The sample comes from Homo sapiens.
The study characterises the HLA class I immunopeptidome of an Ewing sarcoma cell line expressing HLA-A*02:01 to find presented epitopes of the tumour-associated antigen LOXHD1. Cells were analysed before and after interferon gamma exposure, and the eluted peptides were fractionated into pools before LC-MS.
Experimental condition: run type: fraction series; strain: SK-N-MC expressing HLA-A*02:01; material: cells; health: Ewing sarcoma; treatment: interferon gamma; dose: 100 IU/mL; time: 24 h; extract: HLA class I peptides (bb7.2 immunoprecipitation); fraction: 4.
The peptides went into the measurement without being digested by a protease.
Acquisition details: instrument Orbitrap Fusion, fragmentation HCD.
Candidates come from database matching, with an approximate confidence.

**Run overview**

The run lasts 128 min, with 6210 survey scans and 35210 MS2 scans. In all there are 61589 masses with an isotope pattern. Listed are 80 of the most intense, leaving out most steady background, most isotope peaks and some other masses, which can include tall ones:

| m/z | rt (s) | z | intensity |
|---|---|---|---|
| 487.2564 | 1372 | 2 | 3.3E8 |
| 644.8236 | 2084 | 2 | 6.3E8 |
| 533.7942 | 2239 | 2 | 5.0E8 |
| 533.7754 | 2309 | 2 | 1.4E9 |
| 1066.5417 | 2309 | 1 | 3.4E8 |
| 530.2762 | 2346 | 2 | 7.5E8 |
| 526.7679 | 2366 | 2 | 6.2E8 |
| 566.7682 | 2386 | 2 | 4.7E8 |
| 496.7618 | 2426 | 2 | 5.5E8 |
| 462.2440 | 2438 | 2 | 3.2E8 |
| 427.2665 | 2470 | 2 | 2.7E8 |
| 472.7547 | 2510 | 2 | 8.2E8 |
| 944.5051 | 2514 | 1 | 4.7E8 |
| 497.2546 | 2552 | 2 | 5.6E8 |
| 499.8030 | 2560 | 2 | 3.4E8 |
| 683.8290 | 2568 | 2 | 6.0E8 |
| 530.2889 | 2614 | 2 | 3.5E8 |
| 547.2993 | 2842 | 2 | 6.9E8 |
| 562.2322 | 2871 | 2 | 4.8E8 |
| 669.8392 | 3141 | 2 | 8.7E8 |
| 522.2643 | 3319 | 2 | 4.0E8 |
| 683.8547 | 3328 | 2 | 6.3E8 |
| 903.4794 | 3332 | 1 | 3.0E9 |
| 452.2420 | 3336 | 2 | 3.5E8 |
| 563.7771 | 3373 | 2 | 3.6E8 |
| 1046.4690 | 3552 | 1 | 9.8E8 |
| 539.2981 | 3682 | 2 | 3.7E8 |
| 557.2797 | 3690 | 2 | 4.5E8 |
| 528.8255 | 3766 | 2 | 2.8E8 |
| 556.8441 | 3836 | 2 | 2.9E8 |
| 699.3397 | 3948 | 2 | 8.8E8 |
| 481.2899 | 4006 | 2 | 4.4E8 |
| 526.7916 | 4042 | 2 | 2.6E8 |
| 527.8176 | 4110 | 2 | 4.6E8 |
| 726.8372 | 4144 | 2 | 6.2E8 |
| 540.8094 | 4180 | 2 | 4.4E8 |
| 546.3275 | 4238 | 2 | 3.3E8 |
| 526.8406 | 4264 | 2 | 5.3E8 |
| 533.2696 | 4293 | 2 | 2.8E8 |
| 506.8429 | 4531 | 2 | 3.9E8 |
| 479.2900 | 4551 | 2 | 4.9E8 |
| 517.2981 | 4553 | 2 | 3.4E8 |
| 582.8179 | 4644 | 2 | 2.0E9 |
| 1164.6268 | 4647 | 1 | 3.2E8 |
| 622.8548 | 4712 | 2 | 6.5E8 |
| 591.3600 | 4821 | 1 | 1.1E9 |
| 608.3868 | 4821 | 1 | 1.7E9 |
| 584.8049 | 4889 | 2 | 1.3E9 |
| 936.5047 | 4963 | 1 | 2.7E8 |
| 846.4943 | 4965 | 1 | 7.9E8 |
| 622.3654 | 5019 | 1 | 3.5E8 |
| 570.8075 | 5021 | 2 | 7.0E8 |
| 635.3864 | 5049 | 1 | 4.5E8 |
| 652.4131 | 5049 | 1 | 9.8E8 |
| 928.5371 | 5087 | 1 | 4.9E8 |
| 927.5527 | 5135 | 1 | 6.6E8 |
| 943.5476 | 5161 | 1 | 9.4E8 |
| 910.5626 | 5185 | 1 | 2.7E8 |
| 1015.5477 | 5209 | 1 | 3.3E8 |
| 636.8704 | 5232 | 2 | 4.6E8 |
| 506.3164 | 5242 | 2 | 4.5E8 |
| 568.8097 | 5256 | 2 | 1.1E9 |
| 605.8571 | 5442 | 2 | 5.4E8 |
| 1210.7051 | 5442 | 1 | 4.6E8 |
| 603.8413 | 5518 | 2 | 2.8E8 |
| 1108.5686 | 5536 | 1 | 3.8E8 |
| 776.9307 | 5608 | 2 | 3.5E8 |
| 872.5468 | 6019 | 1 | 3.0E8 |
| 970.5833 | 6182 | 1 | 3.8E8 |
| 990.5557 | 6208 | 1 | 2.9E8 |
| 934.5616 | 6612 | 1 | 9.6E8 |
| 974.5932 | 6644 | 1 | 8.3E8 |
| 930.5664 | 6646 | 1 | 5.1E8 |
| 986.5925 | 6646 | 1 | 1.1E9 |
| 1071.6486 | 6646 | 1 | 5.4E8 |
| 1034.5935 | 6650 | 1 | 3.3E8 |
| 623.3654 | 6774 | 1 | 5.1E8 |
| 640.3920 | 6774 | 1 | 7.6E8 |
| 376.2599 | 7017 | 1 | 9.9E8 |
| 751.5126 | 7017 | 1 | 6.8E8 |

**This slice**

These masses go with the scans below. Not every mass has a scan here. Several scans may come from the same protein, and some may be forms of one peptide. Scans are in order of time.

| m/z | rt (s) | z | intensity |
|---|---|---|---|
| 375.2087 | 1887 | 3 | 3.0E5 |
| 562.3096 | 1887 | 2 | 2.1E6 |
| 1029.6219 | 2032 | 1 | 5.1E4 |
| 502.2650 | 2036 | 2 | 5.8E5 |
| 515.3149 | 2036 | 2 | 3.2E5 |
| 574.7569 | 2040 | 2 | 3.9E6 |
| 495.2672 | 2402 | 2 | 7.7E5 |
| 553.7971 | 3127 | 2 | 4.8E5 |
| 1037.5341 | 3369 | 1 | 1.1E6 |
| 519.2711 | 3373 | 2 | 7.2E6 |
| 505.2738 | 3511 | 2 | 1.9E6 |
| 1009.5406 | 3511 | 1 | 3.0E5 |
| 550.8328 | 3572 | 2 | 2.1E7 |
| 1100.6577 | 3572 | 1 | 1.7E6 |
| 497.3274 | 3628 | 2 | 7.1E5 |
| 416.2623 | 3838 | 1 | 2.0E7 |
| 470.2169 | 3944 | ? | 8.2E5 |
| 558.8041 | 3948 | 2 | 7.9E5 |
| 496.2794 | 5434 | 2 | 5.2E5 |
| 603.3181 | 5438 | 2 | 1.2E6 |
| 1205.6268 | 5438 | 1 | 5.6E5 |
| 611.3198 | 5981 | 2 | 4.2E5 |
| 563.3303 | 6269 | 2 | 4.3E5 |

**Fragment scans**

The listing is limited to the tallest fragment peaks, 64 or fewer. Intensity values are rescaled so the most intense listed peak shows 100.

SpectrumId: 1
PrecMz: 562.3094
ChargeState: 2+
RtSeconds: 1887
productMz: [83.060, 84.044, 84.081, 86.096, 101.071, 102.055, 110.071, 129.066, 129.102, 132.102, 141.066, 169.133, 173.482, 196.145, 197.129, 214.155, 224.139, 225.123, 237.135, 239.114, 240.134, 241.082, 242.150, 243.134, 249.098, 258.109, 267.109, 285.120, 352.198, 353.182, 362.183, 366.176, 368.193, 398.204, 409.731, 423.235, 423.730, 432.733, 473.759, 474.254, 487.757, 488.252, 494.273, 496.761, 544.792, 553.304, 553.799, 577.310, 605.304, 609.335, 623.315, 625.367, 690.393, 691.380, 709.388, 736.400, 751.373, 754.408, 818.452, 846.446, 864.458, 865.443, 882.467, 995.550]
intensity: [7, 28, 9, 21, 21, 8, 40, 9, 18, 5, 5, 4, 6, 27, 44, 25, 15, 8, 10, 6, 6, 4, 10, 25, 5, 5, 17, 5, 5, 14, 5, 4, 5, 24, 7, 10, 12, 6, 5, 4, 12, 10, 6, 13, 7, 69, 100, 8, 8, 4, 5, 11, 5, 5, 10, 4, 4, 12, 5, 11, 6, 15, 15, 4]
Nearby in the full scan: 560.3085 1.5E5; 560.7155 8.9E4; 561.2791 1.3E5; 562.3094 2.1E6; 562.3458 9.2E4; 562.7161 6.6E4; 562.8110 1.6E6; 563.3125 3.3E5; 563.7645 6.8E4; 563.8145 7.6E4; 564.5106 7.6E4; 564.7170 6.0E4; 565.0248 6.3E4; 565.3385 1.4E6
Annotation: [(132.102, "y1"), (398.204, "y3"), (625.367, "y5"), (754.408, "y6"), (882.467, "y7"), (995.550, "y8"), (242.150, "b2"), (496.761, "b8^2"), (243.134, "y2-H2O"), (240.134, "y4-H2O^2"), (736.400, "y6-H2O"), (864.458, "y7-H2O"), (865.443, "y7-NH3"), (432.733, "y7-H2O^2"), (224.139, "b2-H2O"), (225.123, "b2-NH3"), (352.198, "b3-H2O"), (353.182, "b3-NH3"), (609.335, "b5-H2O"), (709.388, "b6-NH3"), (846.446, "b7-NH3"), (423.235, "b7-H2O^2"), (423.730, "b7-NH3^2"), (487.757, "b8-H2O^2"), (488.252, "b8-NH3^2"), (101.071, "a1"), (214.155, "a2"), (553.304, "precursor-H2O^2"), (553.799, "precursor-NH3^2"), (237.135, "internal-VH"), (239.114, "internal-HE-CO"), (249.098, "internal-HE-H2O"), (258.109, "internal-QE"), (267.109, "internal-HE"), (366.176, "internal-VHE"), (494.273, "internal-EKVH"), (84.044, "Imm-E-H2O"), (84.081, "Imm-K-NH3"), (86.096, "Imm-L/I"), (102.055, "Imm-E"), (110.071, "Imm-H")]
Assignment: QLQEKVHEL
Certainty: confident, 99%

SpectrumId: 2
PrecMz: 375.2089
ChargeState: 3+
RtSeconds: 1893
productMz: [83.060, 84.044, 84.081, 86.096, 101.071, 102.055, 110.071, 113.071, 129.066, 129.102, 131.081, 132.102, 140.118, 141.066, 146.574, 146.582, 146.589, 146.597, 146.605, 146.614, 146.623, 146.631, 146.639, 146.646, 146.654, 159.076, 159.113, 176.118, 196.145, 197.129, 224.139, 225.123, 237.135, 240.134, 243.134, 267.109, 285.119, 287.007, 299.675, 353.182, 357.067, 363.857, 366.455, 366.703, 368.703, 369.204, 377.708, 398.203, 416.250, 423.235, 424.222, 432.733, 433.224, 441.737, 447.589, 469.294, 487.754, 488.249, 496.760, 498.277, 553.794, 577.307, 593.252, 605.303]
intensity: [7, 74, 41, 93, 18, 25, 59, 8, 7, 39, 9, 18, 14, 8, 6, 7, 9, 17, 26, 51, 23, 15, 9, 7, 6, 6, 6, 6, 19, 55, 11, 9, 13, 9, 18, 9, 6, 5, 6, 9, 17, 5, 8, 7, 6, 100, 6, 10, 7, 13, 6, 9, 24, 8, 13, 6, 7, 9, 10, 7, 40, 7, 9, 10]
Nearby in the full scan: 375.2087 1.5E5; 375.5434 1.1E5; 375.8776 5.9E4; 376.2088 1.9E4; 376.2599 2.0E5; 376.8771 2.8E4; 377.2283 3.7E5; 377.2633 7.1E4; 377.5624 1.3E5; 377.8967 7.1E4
Same neutral mass as scan 1, in a different charge state and at about the same time. The peaks in common include scan 1's b8^2, y1 and y3.
Annotation: [(132.102, "y1"), (398.203, "y3"), (377.708, "y6^2"), (441.737, "y7^2"), (498.277, "y8^2"), (496.760, "b8^2"), (243.134, "y2-H2O"), (240.134, "y4-H2O^2"), (368.703, "y6-H2O^2"), (432.733, "y7-H2O^2"), (433.224, "y7-NH3^2"), (224.139, "b2-H2O"), (225.123, "b2-NH3"), (353.182, "b3-NH3"), (423.235, "b7-H2O^2"), (487.754, "b8-H2O^2"), (488.249, "b8-NH3^2"), (101.071, "a1"), (369.204, "precursor-H2O^3"), (237.135, "internal-VH"), (267.109, "internal-HE"), (84.044, "Imm-E-H2O"), (84.081, "Imm-K-NH3"), (86.096, "Imm-L/I"), (102.055, "Imm-E"), (110.071, "Imm-H")]
Assignment: QLQEKVHEL
Certainty: confident, 99%

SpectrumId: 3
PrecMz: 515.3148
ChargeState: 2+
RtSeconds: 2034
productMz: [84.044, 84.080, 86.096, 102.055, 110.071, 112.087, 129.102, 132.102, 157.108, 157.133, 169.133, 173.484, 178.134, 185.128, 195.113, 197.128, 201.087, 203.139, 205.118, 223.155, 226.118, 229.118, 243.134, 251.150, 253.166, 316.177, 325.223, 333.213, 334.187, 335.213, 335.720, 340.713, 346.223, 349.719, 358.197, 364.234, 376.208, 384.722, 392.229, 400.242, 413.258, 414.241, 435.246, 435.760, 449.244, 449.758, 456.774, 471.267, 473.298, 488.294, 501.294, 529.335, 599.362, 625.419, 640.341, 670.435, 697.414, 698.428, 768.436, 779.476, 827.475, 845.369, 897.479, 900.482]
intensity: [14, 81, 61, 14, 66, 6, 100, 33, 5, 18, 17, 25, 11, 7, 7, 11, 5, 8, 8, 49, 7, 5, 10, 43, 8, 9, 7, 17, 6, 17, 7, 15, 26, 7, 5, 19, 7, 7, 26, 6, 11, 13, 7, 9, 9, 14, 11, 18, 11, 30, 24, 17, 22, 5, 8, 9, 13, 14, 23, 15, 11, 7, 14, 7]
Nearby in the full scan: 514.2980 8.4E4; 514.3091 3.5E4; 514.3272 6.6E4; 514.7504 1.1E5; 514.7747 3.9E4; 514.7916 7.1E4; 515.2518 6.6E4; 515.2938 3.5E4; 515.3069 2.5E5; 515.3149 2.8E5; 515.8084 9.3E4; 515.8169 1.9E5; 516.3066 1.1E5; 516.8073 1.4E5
Annotation: [(205.118, "y2"), (333.213, "y3"), (529.335, "y5"), (779.476, "y7"), (251.150, "b2"), (364.234, "b3"), (501.294, "b4"), (697.414, "b6"), (413.258, "b7^2"), (456.774, "b8^2"), (346.223, "b3-H2O"), (223.155, "a2"), (473.298, "a4"), (325.223, "internal-PVK"), (334.187, "internal-HPV"), (84.080, "Imm-K-NH3"), (86.096, "Imm-L/I"), (110.071, "Imm-H")]
Assignment: HILHPVKSV
Certainty: confident, 99%
Another precursor seems to contribute: RLSNKVEAI [z=2] - y1 132.102, y2 203.139, b4 471.267, b5 599.362, b6 698.428, b7 827.475

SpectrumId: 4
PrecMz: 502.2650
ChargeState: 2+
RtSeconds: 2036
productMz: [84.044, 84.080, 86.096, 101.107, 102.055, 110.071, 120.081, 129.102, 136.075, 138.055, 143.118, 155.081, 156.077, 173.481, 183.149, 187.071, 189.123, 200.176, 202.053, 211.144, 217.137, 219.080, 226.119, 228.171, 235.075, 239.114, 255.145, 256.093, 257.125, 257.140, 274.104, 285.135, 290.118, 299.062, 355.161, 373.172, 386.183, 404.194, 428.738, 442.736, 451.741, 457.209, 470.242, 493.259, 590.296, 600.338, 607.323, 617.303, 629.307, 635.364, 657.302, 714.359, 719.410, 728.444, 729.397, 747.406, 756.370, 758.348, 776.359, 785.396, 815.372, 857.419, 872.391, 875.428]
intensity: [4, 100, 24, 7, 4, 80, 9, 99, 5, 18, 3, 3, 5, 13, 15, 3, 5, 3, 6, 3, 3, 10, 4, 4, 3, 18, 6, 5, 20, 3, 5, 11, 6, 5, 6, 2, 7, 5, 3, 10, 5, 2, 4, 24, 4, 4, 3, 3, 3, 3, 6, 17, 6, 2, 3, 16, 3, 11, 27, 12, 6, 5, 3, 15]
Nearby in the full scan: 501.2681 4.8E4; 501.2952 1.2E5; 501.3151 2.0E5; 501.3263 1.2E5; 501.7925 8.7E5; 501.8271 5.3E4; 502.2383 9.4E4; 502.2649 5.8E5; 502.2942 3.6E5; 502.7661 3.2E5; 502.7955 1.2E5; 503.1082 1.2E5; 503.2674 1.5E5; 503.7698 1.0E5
Annotation: [(257.125, "y2"), (404.194, "y3"), (590.296, "y5"), (776.359, "y7"), (875.428, "y8"), (228.171, "b2"), (600.338, "b6"), (747.406, "b7"), (442.736, "b8^2"), (102.055, "y1-H2O"), (239.114, "y2-H2O"), (386.183, "y3-H2O"), (758.348, "y7-H2O"), (857.419, "y8-H2O"), (211.144, "b2-NH3"), (729.397, "b7-H2O"), (101.107, "a1"), (200.176, "a2"), (719.410, "a7"), (493.259, "precursor-H2O^2"), (256.093, "internal-GES-H2O"), (274.104, "internal-GES"), (373.172, "internal-VGES"), (84.044, "Imm-E-H2O"), (84.080, "Imm-K-NH3"), (110.071, "Imm-H"), (120.081, "Imm-F")]
Assignment: KVGESVFHT
Certainty: confident, 99%
Another precursor seems to contribute: AM[Oxidation]APAAGYHV [z=2] - b2 219.080, y2 255.145, b3 290.118, y6 617.303, y7 714.359, y8 785.396

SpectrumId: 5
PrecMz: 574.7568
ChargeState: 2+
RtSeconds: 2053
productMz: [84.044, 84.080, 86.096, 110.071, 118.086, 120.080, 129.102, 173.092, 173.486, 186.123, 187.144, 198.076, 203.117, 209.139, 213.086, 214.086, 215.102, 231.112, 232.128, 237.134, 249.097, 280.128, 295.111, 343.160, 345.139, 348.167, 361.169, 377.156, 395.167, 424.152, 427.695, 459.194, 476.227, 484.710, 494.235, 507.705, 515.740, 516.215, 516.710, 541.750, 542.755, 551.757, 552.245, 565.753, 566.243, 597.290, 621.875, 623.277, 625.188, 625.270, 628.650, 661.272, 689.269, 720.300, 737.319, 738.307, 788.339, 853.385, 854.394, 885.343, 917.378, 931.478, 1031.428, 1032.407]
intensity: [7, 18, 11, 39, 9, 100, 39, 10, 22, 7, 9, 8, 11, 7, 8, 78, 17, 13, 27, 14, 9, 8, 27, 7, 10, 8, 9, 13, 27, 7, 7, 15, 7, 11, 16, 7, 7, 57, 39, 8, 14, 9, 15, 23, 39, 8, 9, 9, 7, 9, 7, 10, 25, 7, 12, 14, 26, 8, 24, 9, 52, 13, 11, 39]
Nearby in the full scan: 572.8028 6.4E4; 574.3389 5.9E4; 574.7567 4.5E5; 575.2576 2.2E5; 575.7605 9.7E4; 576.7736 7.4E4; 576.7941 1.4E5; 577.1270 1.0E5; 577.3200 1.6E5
Annotation: [(118.086, "y1"), (232.128, "y2"), (361.169, "y3"), (854.394, "y7"), (295.111, "b2"), (424.152, "b3"), (689.269, "b5"), (345.139, "b5^2"), (788.339, "b6"), (917.378, "b7"), (459.194, "b7^2"), (1031.428, "b8"), (516.215, "b8^2"), (215.102, "y2-NH3"), (343.160, "y3-H2O"), (231.112, "b2-CH4SO"), (625.270, "b5-CH4SO"), (853.385, "b7-CH4SO"), (507.705, "b8-NH3^2"), (661.272, "a5"), (542.755, "precursor-CH4SO^2"), (565.753, "precursor-H2O^2"), (566.243, "precursor-NH3^2"), (209.139, "internal-HV-CO"), (237.134, "internal-HV"), (377.156, "internal-EQH-H2O"), (395.167, "internal-EQH"), (494.235, "internal-EQHV"), (84.044, "Imm-E-H2O"), (110.071, "Imm-H"), (120.080, "Imm-F")]
Assignment: FM[Oxidation]EQHVENV
Certainty: confident, 99%

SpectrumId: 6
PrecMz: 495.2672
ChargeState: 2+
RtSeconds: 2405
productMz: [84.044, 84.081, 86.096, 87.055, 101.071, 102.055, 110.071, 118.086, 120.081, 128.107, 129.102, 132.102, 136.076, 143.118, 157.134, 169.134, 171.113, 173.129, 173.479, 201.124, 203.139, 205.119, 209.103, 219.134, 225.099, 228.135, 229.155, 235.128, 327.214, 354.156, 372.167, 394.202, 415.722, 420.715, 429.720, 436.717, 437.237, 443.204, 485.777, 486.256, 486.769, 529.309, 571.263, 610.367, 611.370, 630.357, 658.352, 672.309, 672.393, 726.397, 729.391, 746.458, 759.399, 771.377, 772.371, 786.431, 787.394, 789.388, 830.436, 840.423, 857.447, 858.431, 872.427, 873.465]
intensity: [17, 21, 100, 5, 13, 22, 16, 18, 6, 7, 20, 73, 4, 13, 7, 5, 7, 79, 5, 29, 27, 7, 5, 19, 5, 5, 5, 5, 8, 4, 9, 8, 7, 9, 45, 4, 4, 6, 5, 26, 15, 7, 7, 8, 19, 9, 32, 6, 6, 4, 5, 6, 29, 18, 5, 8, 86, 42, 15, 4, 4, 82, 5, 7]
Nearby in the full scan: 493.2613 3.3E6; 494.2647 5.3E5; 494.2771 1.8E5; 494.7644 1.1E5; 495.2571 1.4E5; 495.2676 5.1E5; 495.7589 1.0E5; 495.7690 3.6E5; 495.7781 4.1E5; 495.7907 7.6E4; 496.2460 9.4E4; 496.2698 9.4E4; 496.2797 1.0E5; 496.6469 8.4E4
Annotation: [(132.102, "y1"), (203.139, "y2"), (171.113, "b2"), (327.214, "b3"), (529.309, "b5"), (658.352, "b6"), (787.394, "b7"), (394.202, "b7^2"), (858.431, "b8"), (429.720, "b8^2"), (840.423, "b8-H2O"), (420.715, "b8-H2O^2"), (143.118, "a2"), (630.357, "a6"), (759.399, "a7"), (830.436, "a8"), (486.256, "precursor-H2O^2"), (84.044, "Imm-E-H2O"), (86.096, "Imm-L/I"), (102.055, "Imm-E")]
Assignment: GLRTTEEAL
Certainty: confident, 99%

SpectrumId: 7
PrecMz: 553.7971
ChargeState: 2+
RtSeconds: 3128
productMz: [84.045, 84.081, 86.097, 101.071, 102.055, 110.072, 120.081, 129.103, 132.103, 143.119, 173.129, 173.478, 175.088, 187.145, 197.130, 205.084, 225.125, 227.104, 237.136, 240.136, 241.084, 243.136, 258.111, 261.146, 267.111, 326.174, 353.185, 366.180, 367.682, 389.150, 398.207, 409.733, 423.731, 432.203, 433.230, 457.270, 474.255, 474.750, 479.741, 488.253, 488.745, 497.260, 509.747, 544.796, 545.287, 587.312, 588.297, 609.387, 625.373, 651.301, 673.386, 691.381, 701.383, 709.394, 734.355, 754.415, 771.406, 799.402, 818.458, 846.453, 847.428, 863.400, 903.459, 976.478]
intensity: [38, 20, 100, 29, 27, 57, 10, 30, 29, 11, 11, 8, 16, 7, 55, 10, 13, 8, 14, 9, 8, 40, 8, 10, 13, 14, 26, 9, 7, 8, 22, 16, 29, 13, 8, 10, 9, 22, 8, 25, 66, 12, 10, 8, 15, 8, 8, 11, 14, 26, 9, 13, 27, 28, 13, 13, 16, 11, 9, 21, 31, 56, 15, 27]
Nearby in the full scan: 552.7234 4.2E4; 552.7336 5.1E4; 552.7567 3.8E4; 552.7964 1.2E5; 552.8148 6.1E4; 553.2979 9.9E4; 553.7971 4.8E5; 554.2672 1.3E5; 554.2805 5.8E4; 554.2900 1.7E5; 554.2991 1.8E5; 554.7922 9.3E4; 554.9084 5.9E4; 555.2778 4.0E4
Compared with scan 1, this peptide measures about 17.02 Da lighter. Shared peaks include that scan's y1, y3, y5 and y6. Shifted by that mass, divided by the ion's charge: scan 1's b2 to 225.125, b8^2 to 488.253.
Annotation: [(132.103, "y1"), (261.146, "y2"), (398.207, "y3"), (625.373, "y5"), (754.415, "y6"), (225.125, "b2"), (353.185, "b3"), (709.394, "b6"), (846.453, "b7"), (423.731, "b7^2"), (488.253, "b8^2"), (243.136, "y2-H2O"), (240.136, "y4-H2O^2"), (433.230, "y7-NH3^2"), (691.381, "b6-H2O"), (479.741, "b8-NH3^2"), (84.045, "a1"), (197.130, "a2"), (818.458, "a7"), (544.796, "precursor-H2O^2"), (545.287, "precursor-NH3^2"), (237.136, "internal-VH"), (258.111, "internal-QE"), (267.111, "internal-HE"), (366.180, "internal-VHE"), (84.081, "Imm-K-NH3"), (86.097, "Imm-L/I"), (101.071, "Imm-Q"), (102.055, "Imm-E"), (110.072, "Imm-H")]
Assignment: [Gln->pyro-Glu]-QLQEKVHEL
Certainty: confident, 99%

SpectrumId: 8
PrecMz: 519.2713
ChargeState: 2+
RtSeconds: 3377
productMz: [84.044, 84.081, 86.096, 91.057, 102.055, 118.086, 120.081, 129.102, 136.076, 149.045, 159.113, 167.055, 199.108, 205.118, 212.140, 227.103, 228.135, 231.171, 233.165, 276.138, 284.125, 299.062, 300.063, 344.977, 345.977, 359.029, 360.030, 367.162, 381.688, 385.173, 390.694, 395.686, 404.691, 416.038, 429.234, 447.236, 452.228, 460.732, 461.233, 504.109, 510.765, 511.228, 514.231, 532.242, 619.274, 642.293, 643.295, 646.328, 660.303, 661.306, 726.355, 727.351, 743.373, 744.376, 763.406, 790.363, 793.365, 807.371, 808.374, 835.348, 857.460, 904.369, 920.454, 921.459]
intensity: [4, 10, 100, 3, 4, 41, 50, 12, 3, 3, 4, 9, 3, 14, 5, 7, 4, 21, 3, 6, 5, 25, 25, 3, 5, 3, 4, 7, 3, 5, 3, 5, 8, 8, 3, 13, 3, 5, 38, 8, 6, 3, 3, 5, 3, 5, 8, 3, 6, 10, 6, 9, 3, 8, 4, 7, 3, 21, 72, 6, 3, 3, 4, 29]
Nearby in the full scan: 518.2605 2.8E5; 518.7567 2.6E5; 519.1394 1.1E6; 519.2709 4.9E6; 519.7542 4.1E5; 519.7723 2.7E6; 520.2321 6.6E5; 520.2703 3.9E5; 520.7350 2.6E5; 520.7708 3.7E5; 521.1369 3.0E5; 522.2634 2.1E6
Annotation: [(118.086, "y1"), (231.171, "y2"), (276.138, "b2"), (660.303, "b6"), (807.371, "b7"), (920.454, "b8"), (460.732, "b8^2"), (212.140, "b2-CH4SO"), (642.293, "b6-H2O"), (743.373, "b7-CH4SO"), (284.125, "internal-PEG"), (385.173, "internal-PEGT"), (532.242, "internal-PEGTF"), (84.044, "Imm-E-H2O"), (84.081, "Imm-K-NH3"), (86.096, "Imm-L/I"), (102.055, "Imm-E"), (120.081, "Imm-F")]
Assignment: KM[Oxidation]PEGTFLV
Certainty: confident, 99%

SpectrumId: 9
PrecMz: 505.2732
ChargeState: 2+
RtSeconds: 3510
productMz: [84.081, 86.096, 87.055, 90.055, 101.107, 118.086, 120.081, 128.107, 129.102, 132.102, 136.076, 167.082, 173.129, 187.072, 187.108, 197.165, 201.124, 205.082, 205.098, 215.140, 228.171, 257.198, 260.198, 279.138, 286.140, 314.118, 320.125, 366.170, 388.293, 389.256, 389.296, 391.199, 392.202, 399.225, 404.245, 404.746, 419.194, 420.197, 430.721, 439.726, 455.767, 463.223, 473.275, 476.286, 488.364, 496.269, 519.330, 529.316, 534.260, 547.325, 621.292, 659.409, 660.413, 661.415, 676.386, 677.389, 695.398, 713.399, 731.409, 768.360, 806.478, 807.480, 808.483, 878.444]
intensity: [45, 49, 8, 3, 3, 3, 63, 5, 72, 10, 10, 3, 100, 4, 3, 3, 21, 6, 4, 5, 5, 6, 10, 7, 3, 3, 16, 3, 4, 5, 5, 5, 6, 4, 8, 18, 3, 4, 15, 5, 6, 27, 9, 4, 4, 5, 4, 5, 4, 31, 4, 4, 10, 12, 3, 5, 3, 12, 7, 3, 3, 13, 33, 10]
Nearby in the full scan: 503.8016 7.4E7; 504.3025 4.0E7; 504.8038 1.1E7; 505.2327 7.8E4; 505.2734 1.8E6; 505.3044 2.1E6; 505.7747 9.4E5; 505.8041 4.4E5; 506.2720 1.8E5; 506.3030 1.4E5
Annotation: [(132.102, "y1"), (279.138, "y2"), (366.170, "y3"), (463.223, "y4"), (534.260, "y5"), (621.292, "y6"), (768.360, "y7"), (389.256, "b3"), (476.286, "b4"), (547.325, "b5"), (731.409, "b7"), (878.444, "b8"), (439.726, "b8^2"), (215.140, "y2-CH4SO"), (399.225, "y4-CH4SO"), (529.316, "b5-H2O"), (713.399, "b7-H2O"), (430.721, "b8-H2O^2"), (101.107, "a1"), (519.330, "a5"), (473.275, "precursor-CH4SO^2"), (496.269, "precursor-H2O^2"), (84.081, "Imm-K-NH3"), (86.096, "Imm-L/I"), (120.081, "Imm-F")]
Assignment: KIFSAPSM[Oxidation]L
Certainty: confident, 99%

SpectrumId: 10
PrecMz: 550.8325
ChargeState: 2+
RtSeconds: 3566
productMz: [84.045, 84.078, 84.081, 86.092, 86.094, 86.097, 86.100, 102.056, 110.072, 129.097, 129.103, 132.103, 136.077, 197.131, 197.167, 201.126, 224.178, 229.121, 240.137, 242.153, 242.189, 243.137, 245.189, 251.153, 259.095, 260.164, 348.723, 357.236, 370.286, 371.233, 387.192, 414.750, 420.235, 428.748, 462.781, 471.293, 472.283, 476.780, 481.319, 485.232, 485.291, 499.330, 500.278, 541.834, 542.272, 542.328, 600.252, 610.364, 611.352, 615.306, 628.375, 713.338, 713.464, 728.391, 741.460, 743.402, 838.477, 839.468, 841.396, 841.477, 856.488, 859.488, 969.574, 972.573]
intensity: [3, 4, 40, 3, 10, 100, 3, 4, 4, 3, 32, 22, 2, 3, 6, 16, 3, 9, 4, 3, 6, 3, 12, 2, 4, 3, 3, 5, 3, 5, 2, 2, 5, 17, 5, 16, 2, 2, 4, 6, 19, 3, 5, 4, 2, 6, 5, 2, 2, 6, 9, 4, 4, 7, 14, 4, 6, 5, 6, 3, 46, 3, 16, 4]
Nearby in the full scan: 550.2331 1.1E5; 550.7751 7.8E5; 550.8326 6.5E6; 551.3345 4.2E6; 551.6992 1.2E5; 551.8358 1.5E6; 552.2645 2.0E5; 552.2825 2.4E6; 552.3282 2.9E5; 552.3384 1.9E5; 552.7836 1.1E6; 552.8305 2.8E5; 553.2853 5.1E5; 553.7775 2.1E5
Annotation: [(132.103, "y1"), (245.189, "y2"), (859.488, "y7"), (972.573, "y8"), (242.189, "b2"), (370.286, "b3"), (499.330, "b4"), (628.375, "b5"), (741.460, "b6"), (371.233, "b6^2"), (856.488, "b7"), (428.748, "b7^2"), (969.574, "b8"), (485.291, "b8^2"), (841.477, "y7-H2O"), (224.178, "b2-H2O"), (481.319, "b4-H2O"), (610.364, "b5-H2O"), (611.352, "b5-NH3"), (838.477, "b7-H2O"), (839.468, "b7-NH3"), (420.235, "b7-NH3^2"), (476.780, "b8-NH3^2"), (713.464, "a6"), (541.834, "precursor-H2O^2"), (542.328, "precursor-NH3^2"), (201.126, "internal-ID-CO"), (229.121, "internal-ID"), (243.137, "internal-EI"), (259.095, "internal-EE"), (387.192, "internal-KEE"), (500.278, "internal-LKEE"), (84.045, "Imm-E-H2O"), (84.081, "Imm-K-NH3"), (86.097, "Imm-L/I"), (102.056, "Imm-E")]
Assignment: KLKEEIDLL
Certainty: confident, 99%

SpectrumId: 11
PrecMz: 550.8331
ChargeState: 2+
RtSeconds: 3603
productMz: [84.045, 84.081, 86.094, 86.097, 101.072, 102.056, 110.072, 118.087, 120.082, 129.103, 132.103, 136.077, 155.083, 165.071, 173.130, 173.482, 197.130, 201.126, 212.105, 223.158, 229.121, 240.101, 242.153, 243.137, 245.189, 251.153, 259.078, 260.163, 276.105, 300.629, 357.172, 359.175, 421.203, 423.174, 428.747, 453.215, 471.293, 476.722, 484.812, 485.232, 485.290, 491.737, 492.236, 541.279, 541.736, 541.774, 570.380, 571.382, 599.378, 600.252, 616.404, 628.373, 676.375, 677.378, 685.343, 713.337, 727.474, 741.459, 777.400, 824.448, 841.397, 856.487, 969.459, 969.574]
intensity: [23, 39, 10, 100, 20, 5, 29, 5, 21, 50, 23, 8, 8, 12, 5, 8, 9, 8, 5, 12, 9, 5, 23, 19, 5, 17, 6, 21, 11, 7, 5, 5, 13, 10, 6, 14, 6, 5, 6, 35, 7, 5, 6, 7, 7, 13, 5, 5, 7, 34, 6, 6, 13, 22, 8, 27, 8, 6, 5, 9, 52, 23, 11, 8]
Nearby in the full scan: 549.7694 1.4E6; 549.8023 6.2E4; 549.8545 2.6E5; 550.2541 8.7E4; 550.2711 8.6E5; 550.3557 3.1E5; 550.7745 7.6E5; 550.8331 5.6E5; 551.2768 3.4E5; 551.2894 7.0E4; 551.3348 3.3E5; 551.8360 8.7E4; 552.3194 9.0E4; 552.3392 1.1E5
Same precursor as scan 10. Shared peaks include that scan's b5, b6, b7, b7^2, b8, b8^2, y1 and y2.
Annotation: [(132.103, "y1"), (245.189, "y2"), (628.373, "b5"), (741.459, "b6"), (856.487, "b7"), (428.747, "b7^2"), (969.574, "b8"), (485.290, "b8^2"), (84.045, "Imm-E-H2O"), (84.081, "Imm-K-NH3"), (86.097, "Imm-L/I"), (102.056, "Imm-E")]
Assignment: KLKEEIDLL
Certainty: probable, 95%
Another precursor seems to contribute: HLSDM[Oxidation]LQQL [z=2] - b2 251.153, y2 260.163, b4 453.215, b5 600.252, b6 713.337, b7 841.397, b8 969.459

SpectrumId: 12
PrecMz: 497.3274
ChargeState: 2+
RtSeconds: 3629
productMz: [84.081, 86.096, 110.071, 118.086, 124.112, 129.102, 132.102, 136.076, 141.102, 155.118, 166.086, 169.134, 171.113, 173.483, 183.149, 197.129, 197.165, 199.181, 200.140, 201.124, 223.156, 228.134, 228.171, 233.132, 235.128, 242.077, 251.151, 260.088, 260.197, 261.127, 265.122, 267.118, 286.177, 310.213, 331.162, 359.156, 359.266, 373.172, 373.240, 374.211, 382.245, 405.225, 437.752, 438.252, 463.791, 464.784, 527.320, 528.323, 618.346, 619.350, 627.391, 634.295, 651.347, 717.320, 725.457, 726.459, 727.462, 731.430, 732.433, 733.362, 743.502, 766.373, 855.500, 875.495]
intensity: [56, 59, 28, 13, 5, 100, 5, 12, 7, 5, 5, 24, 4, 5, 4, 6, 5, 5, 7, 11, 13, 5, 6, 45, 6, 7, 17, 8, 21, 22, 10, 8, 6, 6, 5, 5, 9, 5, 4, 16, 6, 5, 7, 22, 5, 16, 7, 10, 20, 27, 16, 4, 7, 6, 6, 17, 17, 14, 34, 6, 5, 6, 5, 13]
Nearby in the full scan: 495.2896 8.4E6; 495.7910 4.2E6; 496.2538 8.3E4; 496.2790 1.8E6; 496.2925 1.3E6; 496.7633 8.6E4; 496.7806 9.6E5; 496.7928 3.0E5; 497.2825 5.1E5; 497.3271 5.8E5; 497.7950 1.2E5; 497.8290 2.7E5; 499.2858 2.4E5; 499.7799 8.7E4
Annotation: [(118.086, "y1"), (743.502, "y7"), (251.151, "b2"), (382.245, "b7^2"), (405.225, "b4-H2O"), (373.240, "b7-H2O^2"), (223.156, "a2"), (84.081, "Imm-K-NH3"), (86.096, "Imm-L/I"), (110.071, "Imm-H")]
Assignment: HLATVKLLV
Certainty: probable, 90%
Another precursor seems to contribute: M[Oxidation]LIGSDVKL [z=2] - y1 132.102, y2 260.197, b2 261.127, y3 359.266, b3 374.211, y6 618.346, y7 731.430

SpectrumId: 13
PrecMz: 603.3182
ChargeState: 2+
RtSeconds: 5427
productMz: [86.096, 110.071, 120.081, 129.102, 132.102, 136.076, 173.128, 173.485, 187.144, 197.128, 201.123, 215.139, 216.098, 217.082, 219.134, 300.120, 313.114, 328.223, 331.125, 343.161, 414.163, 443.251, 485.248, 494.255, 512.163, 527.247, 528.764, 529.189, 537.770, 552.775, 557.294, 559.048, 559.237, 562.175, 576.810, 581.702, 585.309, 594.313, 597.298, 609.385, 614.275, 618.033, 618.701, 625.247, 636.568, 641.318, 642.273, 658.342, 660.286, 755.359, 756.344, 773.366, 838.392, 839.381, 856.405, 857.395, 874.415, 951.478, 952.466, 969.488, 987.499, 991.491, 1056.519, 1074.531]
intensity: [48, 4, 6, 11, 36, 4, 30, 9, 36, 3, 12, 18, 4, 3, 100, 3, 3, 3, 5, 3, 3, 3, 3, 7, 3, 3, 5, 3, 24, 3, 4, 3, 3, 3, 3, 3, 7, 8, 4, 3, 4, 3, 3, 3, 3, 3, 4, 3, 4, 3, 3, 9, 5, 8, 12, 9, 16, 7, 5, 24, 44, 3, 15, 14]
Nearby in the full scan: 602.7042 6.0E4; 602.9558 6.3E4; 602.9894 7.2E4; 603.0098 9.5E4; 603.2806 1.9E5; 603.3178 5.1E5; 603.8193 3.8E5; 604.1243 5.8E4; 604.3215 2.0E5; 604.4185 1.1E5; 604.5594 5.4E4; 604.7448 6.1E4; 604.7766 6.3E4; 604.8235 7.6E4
Annotation: [(132.102, "y1"), (219.134, "y2"), (991.491, "y9"), (215.139, "b2"), (328.223, "b3"), (443.251, "b4"), (557.294, "b5"), (658.342, "b6"), (773.366, "b7"), (874.415, "b8"), (987.499, "b9"), (1074.531, "b10"), (201.123, "y2-H2O"), (197.128, "b2-H2O"), (641.318, "b6-NH3"), (755.359, "b7-H2O"), (756.344, "b7-NH3"), (856.405, "b8-H2O"), (857.395, "b8-NH3"), (969.488, "b9-H2O"), (1056.519, "b10-H2O"), (187.144, "a2"), (594.313, "precursor-H2O^2"), (216.098, "internal-NT"), (217.082, "internal-TD"), (313.114, "internal-DNT-H2O"), (331.125, "internal-DNT"), (343.161, "internal-LDN"), (86.096, "Imm-L/I")]
Assignment: TLLDNTDTISI
Certainty: confident, 99%

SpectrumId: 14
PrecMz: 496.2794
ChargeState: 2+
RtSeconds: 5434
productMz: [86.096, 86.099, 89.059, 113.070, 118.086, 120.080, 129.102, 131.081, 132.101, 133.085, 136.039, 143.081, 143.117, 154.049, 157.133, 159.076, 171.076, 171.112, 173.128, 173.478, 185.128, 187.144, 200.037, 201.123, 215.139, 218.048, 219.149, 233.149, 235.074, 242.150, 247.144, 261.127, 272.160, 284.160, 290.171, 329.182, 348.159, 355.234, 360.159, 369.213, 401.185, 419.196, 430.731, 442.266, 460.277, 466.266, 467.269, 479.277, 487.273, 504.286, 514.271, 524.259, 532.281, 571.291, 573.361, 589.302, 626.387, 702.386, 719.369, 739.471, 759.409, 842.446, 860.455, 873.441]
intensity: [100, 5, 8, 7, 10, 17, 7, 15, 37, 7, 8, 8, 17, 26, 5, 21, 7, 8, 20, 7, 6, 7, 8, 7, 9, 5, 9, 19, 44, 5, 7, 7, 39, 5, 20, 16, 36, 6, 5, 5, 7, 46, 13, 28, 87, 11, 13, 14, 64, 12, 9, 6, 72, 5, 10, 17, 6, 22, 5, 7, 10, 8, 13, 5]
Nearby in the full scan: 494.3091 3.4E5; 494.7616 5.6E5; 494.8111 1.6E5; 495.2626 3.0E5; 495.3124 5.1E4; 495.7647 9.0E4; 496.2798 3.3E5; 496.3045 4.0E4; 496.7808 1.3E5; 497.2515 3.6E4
Annotation: [(132.101, "y1"), (233.149, "y2"), (290.171, "y3"), (460.277, "y5"), (573.361, "y6"), (235.074, "b2"), (348.159, "b3"), (419.196, "b4"), (532.281, "b5"), (589.302, "b6"), (702.386, "b7"), (759.409, "b8"), (860.455, "b9"), (215.139, "y2-H2O"), (272.160, "y3-H2O"), (442.266, "y5-H2O"), (626.387, "y7-H2O"), (739.471, "y8-H2O"), (171.076, "b2-CH4SO"), (284.160, "b3-CH4SO"), (401.185, "b4-H2O"), (514.271, "b5-H2O"), (571.291, "b6-H2O"), (842.446, "b9-H2O"), (504.286, "a5"), (487.273, "precursor-H2O^2"), (131.081, "internal-GT-CO"), (143.117, "internal-IG-CO"), (157.133, "internal-LA-CO"), (159.076, "internal-GT"), (171.112, "internal-IG"), (185.128, "internal-LA"), (242.150, "internal-AIG"), (261.127, "internal-M[Oxidation]L"), (329.182, "internal-GIGT"), (355.234, "internal-LAIG"), (86.096, "Imm-L/I")]
Assignment: SM[Oxidation]LAIGIGTL
Certainty: confident, 99%

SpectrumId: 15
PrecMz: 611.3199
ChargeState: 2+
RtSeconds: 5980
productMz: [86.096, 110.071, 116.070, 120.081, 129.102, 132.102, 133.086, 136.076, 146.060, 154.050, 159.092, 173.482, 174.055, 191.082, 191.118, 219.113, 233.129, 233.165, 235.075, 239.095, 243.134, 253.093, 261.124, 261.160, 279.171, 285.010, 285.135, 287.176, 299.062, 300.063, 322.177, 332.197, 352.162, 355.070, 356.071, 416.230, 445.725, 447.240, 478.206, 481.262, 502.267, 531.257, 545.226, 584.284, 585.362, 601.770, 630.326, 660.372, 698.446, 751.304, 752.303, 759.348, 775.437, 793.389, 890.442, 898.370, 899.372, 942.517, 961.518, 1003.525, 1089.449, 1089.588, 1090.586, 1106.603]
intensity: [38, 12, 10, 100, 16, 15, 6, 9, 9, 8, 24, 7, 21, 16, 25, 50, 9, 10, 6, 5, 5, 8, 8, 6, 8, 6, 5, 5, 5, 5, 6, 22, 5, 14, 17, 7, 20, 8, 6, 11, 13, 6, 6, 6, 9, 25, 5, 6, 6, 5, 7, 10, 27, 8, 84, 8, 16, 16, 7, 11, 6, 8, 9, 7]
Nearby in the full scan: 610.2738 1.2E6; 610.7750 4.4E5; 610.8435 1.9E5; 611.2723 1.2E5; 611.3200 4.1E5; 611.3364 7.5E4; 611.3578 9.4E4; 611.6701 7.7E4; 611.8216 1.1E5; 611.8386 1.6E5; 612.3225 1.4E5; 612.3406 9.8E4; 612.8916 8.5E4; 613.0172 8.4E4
Annotation: [(132.102, "y1"), (279.171, "y2"), (416.230, "y3"), (531.257, "y4"), (630.326, "y5"), (793.389, "y6"), (890.442, "y7"), (445.725, "y7^2"), (1003.525, "y8"), (502.267, "y8^2"), (219.113, "b2"), (332.197, "b3"), (261.160, "y2-H2O"), (191.118, "a2"), (233.129, "internal-PY-CO"), (253.093, "internal-DH"), (261.124, "internal-PY"), (285.135, "internal-HF"), (352.162, "internal-VDH"), (759.348, "internal-PYVDHF"), (86.096, "Imm-L/I"), (110.071, "Imm-H"), (120.081, "Imm-F"), (136.076, "Imm-Y")]
Assignment: FALPYVDHFL
Certainty: confident, 99%

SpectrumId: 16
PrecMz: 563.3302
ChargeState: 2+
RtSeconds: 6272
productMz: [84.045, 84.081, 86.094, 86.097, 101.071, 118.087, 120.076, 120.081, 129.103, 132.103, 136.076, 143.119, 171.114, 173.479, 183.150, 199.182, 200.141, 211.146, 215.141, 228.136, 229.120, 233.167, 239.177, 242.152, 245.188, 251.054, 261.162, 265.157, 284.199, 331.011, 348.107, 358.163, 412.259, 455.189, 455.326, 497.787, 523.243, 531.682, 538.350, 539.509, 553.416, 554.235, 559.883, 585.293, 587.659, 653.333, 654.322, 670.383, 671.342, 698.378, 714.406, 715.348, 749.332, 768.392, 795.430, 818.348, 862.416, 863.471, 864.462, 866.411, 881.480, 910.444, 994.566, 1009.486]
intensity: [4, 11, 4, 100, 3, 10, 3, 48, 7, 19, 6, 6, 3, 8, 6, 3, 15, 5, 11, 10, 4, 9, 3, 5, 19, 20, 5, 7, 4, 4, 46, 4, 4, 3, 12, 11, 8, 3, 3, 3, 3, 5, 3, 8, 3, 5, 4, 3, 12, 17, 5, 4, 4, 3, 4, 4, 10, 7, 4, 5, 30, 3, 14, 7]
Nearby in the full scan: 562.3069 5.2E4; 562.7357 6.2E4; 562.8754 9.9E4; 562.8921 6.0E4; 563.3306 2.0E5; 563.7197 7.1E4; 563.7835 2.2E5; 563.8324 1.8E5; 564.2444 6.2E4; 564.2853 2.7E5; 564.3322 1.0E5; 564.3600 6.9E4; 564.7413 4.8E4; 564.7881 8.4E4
Annotation: [(132.103, "y1"), (245.188, "y2"), (455.326, "y4"), (714.406, "y7"), (171.114, "b2"), (284.199, "b3"), (412.259, "b4"), (671.342, "b7"), (768.392, "b8"), (881.480, "b9"), (994.566, "b10"), (653.333, "b7-H2O"), (863.471, "b9-H2O"), (143.119, "a2"), (183.150, "internal-PI-CO"), (211.146, "internal-PI"), (242.152, "internal-LQ"), (84.045, "Imm-Q-NH3"), (86.097, "Imm-L/I"), (101.071, "Imm-Q")]
Assignment: GLLQDGSPILL
Certainty: confident, 99%
Another precursor seems to contribute: FLPDNGAFFV [z=2] - y1 118.087, b2 261.162, y2 265.157, b7 715.348, b8 862.416, y8 866.411, b9 1009.486

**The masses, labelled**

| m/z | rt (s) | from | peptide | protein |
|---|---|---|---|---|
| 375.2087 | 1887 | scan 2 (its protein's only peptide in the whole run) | QLQEKVHEL | RPGRIP1L (rests on one peptide) |
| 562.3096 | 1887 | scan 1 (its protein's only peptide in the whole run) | QLQEKVHEL | RPGRIP1L (rests on one peptide) |
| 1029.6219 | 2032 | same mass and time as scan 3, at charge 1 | HILHPVKSV | LATS2 |
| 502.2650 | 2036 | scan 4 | KVGESVFHT | NDUFA13 |
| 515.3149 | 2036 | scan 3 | HILHPVKSV | LATS2 |
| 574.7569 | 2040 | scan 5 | FM[Oxidation]EQHVENV | LATS2 (or a close relative) |
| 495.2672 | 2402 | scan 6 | GLRTTEEAL | NDUFA13 |
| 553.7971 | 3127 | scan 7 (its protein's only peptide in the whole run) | [Gln->pyro-Glu]-QLQEKVHEL | RPGRIP1L (rests on one peptide) |
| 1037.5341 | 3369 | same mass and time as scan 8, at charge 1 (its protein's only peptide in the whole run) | KM[Oxidation]PEGTFLV | CISH (rests on one peptide) |
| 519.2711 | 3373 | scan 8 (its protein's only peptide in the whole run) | KM[Oxidation]PEGTFLV | CISH (rests on one peptide) |
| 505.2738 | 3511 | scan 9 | KIFSAPSM[Oxidation]L | ZBTB40 |
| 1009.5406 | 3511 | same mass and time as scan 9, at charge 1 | KIFSAPSM[Oxidation]L | ZBTB40 |
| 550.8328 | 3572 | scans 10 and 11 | KLKEEIDLL | PAWR |
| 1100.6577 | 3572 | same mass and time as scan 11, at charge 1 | KLKEEIDLL | PAWR |
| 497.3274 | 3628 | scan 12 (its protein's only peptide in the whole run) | HLATVKLLV | RIPK4 (rests on one peptide) |
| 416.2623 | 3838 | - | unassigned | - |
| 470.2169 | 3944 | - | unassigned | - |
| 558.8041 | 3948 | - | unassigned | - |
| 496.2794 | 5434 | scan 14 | SM[Oxidation]LAIGIGTL | NDUFA13 |
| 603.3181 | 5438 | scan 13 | TLLDNTDTISI | ZBTB40 |
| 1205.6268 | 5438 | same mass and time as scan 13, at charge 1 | TLLDNTDTISI | ZBTB40 |
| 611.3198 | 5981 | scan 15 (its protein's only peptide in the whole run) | FALPYVDHFL | MRPL47 (rests on one peptide) |
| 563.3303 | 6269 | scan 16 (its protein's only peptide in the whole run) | GLLQDGSPILL | ADGRE2 (rests on one peptide) |

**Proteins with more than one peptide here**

- Scans 3 and 5: 2 peptides of Serine/threonine-protein kinase LATS2 (LATS2, Q9NRM7). These scans cover residues 439-447 and 605-613 of its 1088 residues. 1 of the peptides could also come from a close relative.
- Scans 4, 6 and 14: 3 peptides of NADH dehydrogenase [ubiquinone] 1 alpha subcomplex subunit 13 (NDUFA13, Q9P0J0). These scans cover residues 34-43, 105-113 and 126-134 of its 144 residues.
- Scans 9 and 13: 2 peptides of Zinc finger and BTB domain-containing protein 40 (ZBTB40, Q9NUA8). These scans cover residues 51-61 and 985-993 of its 1239 residues.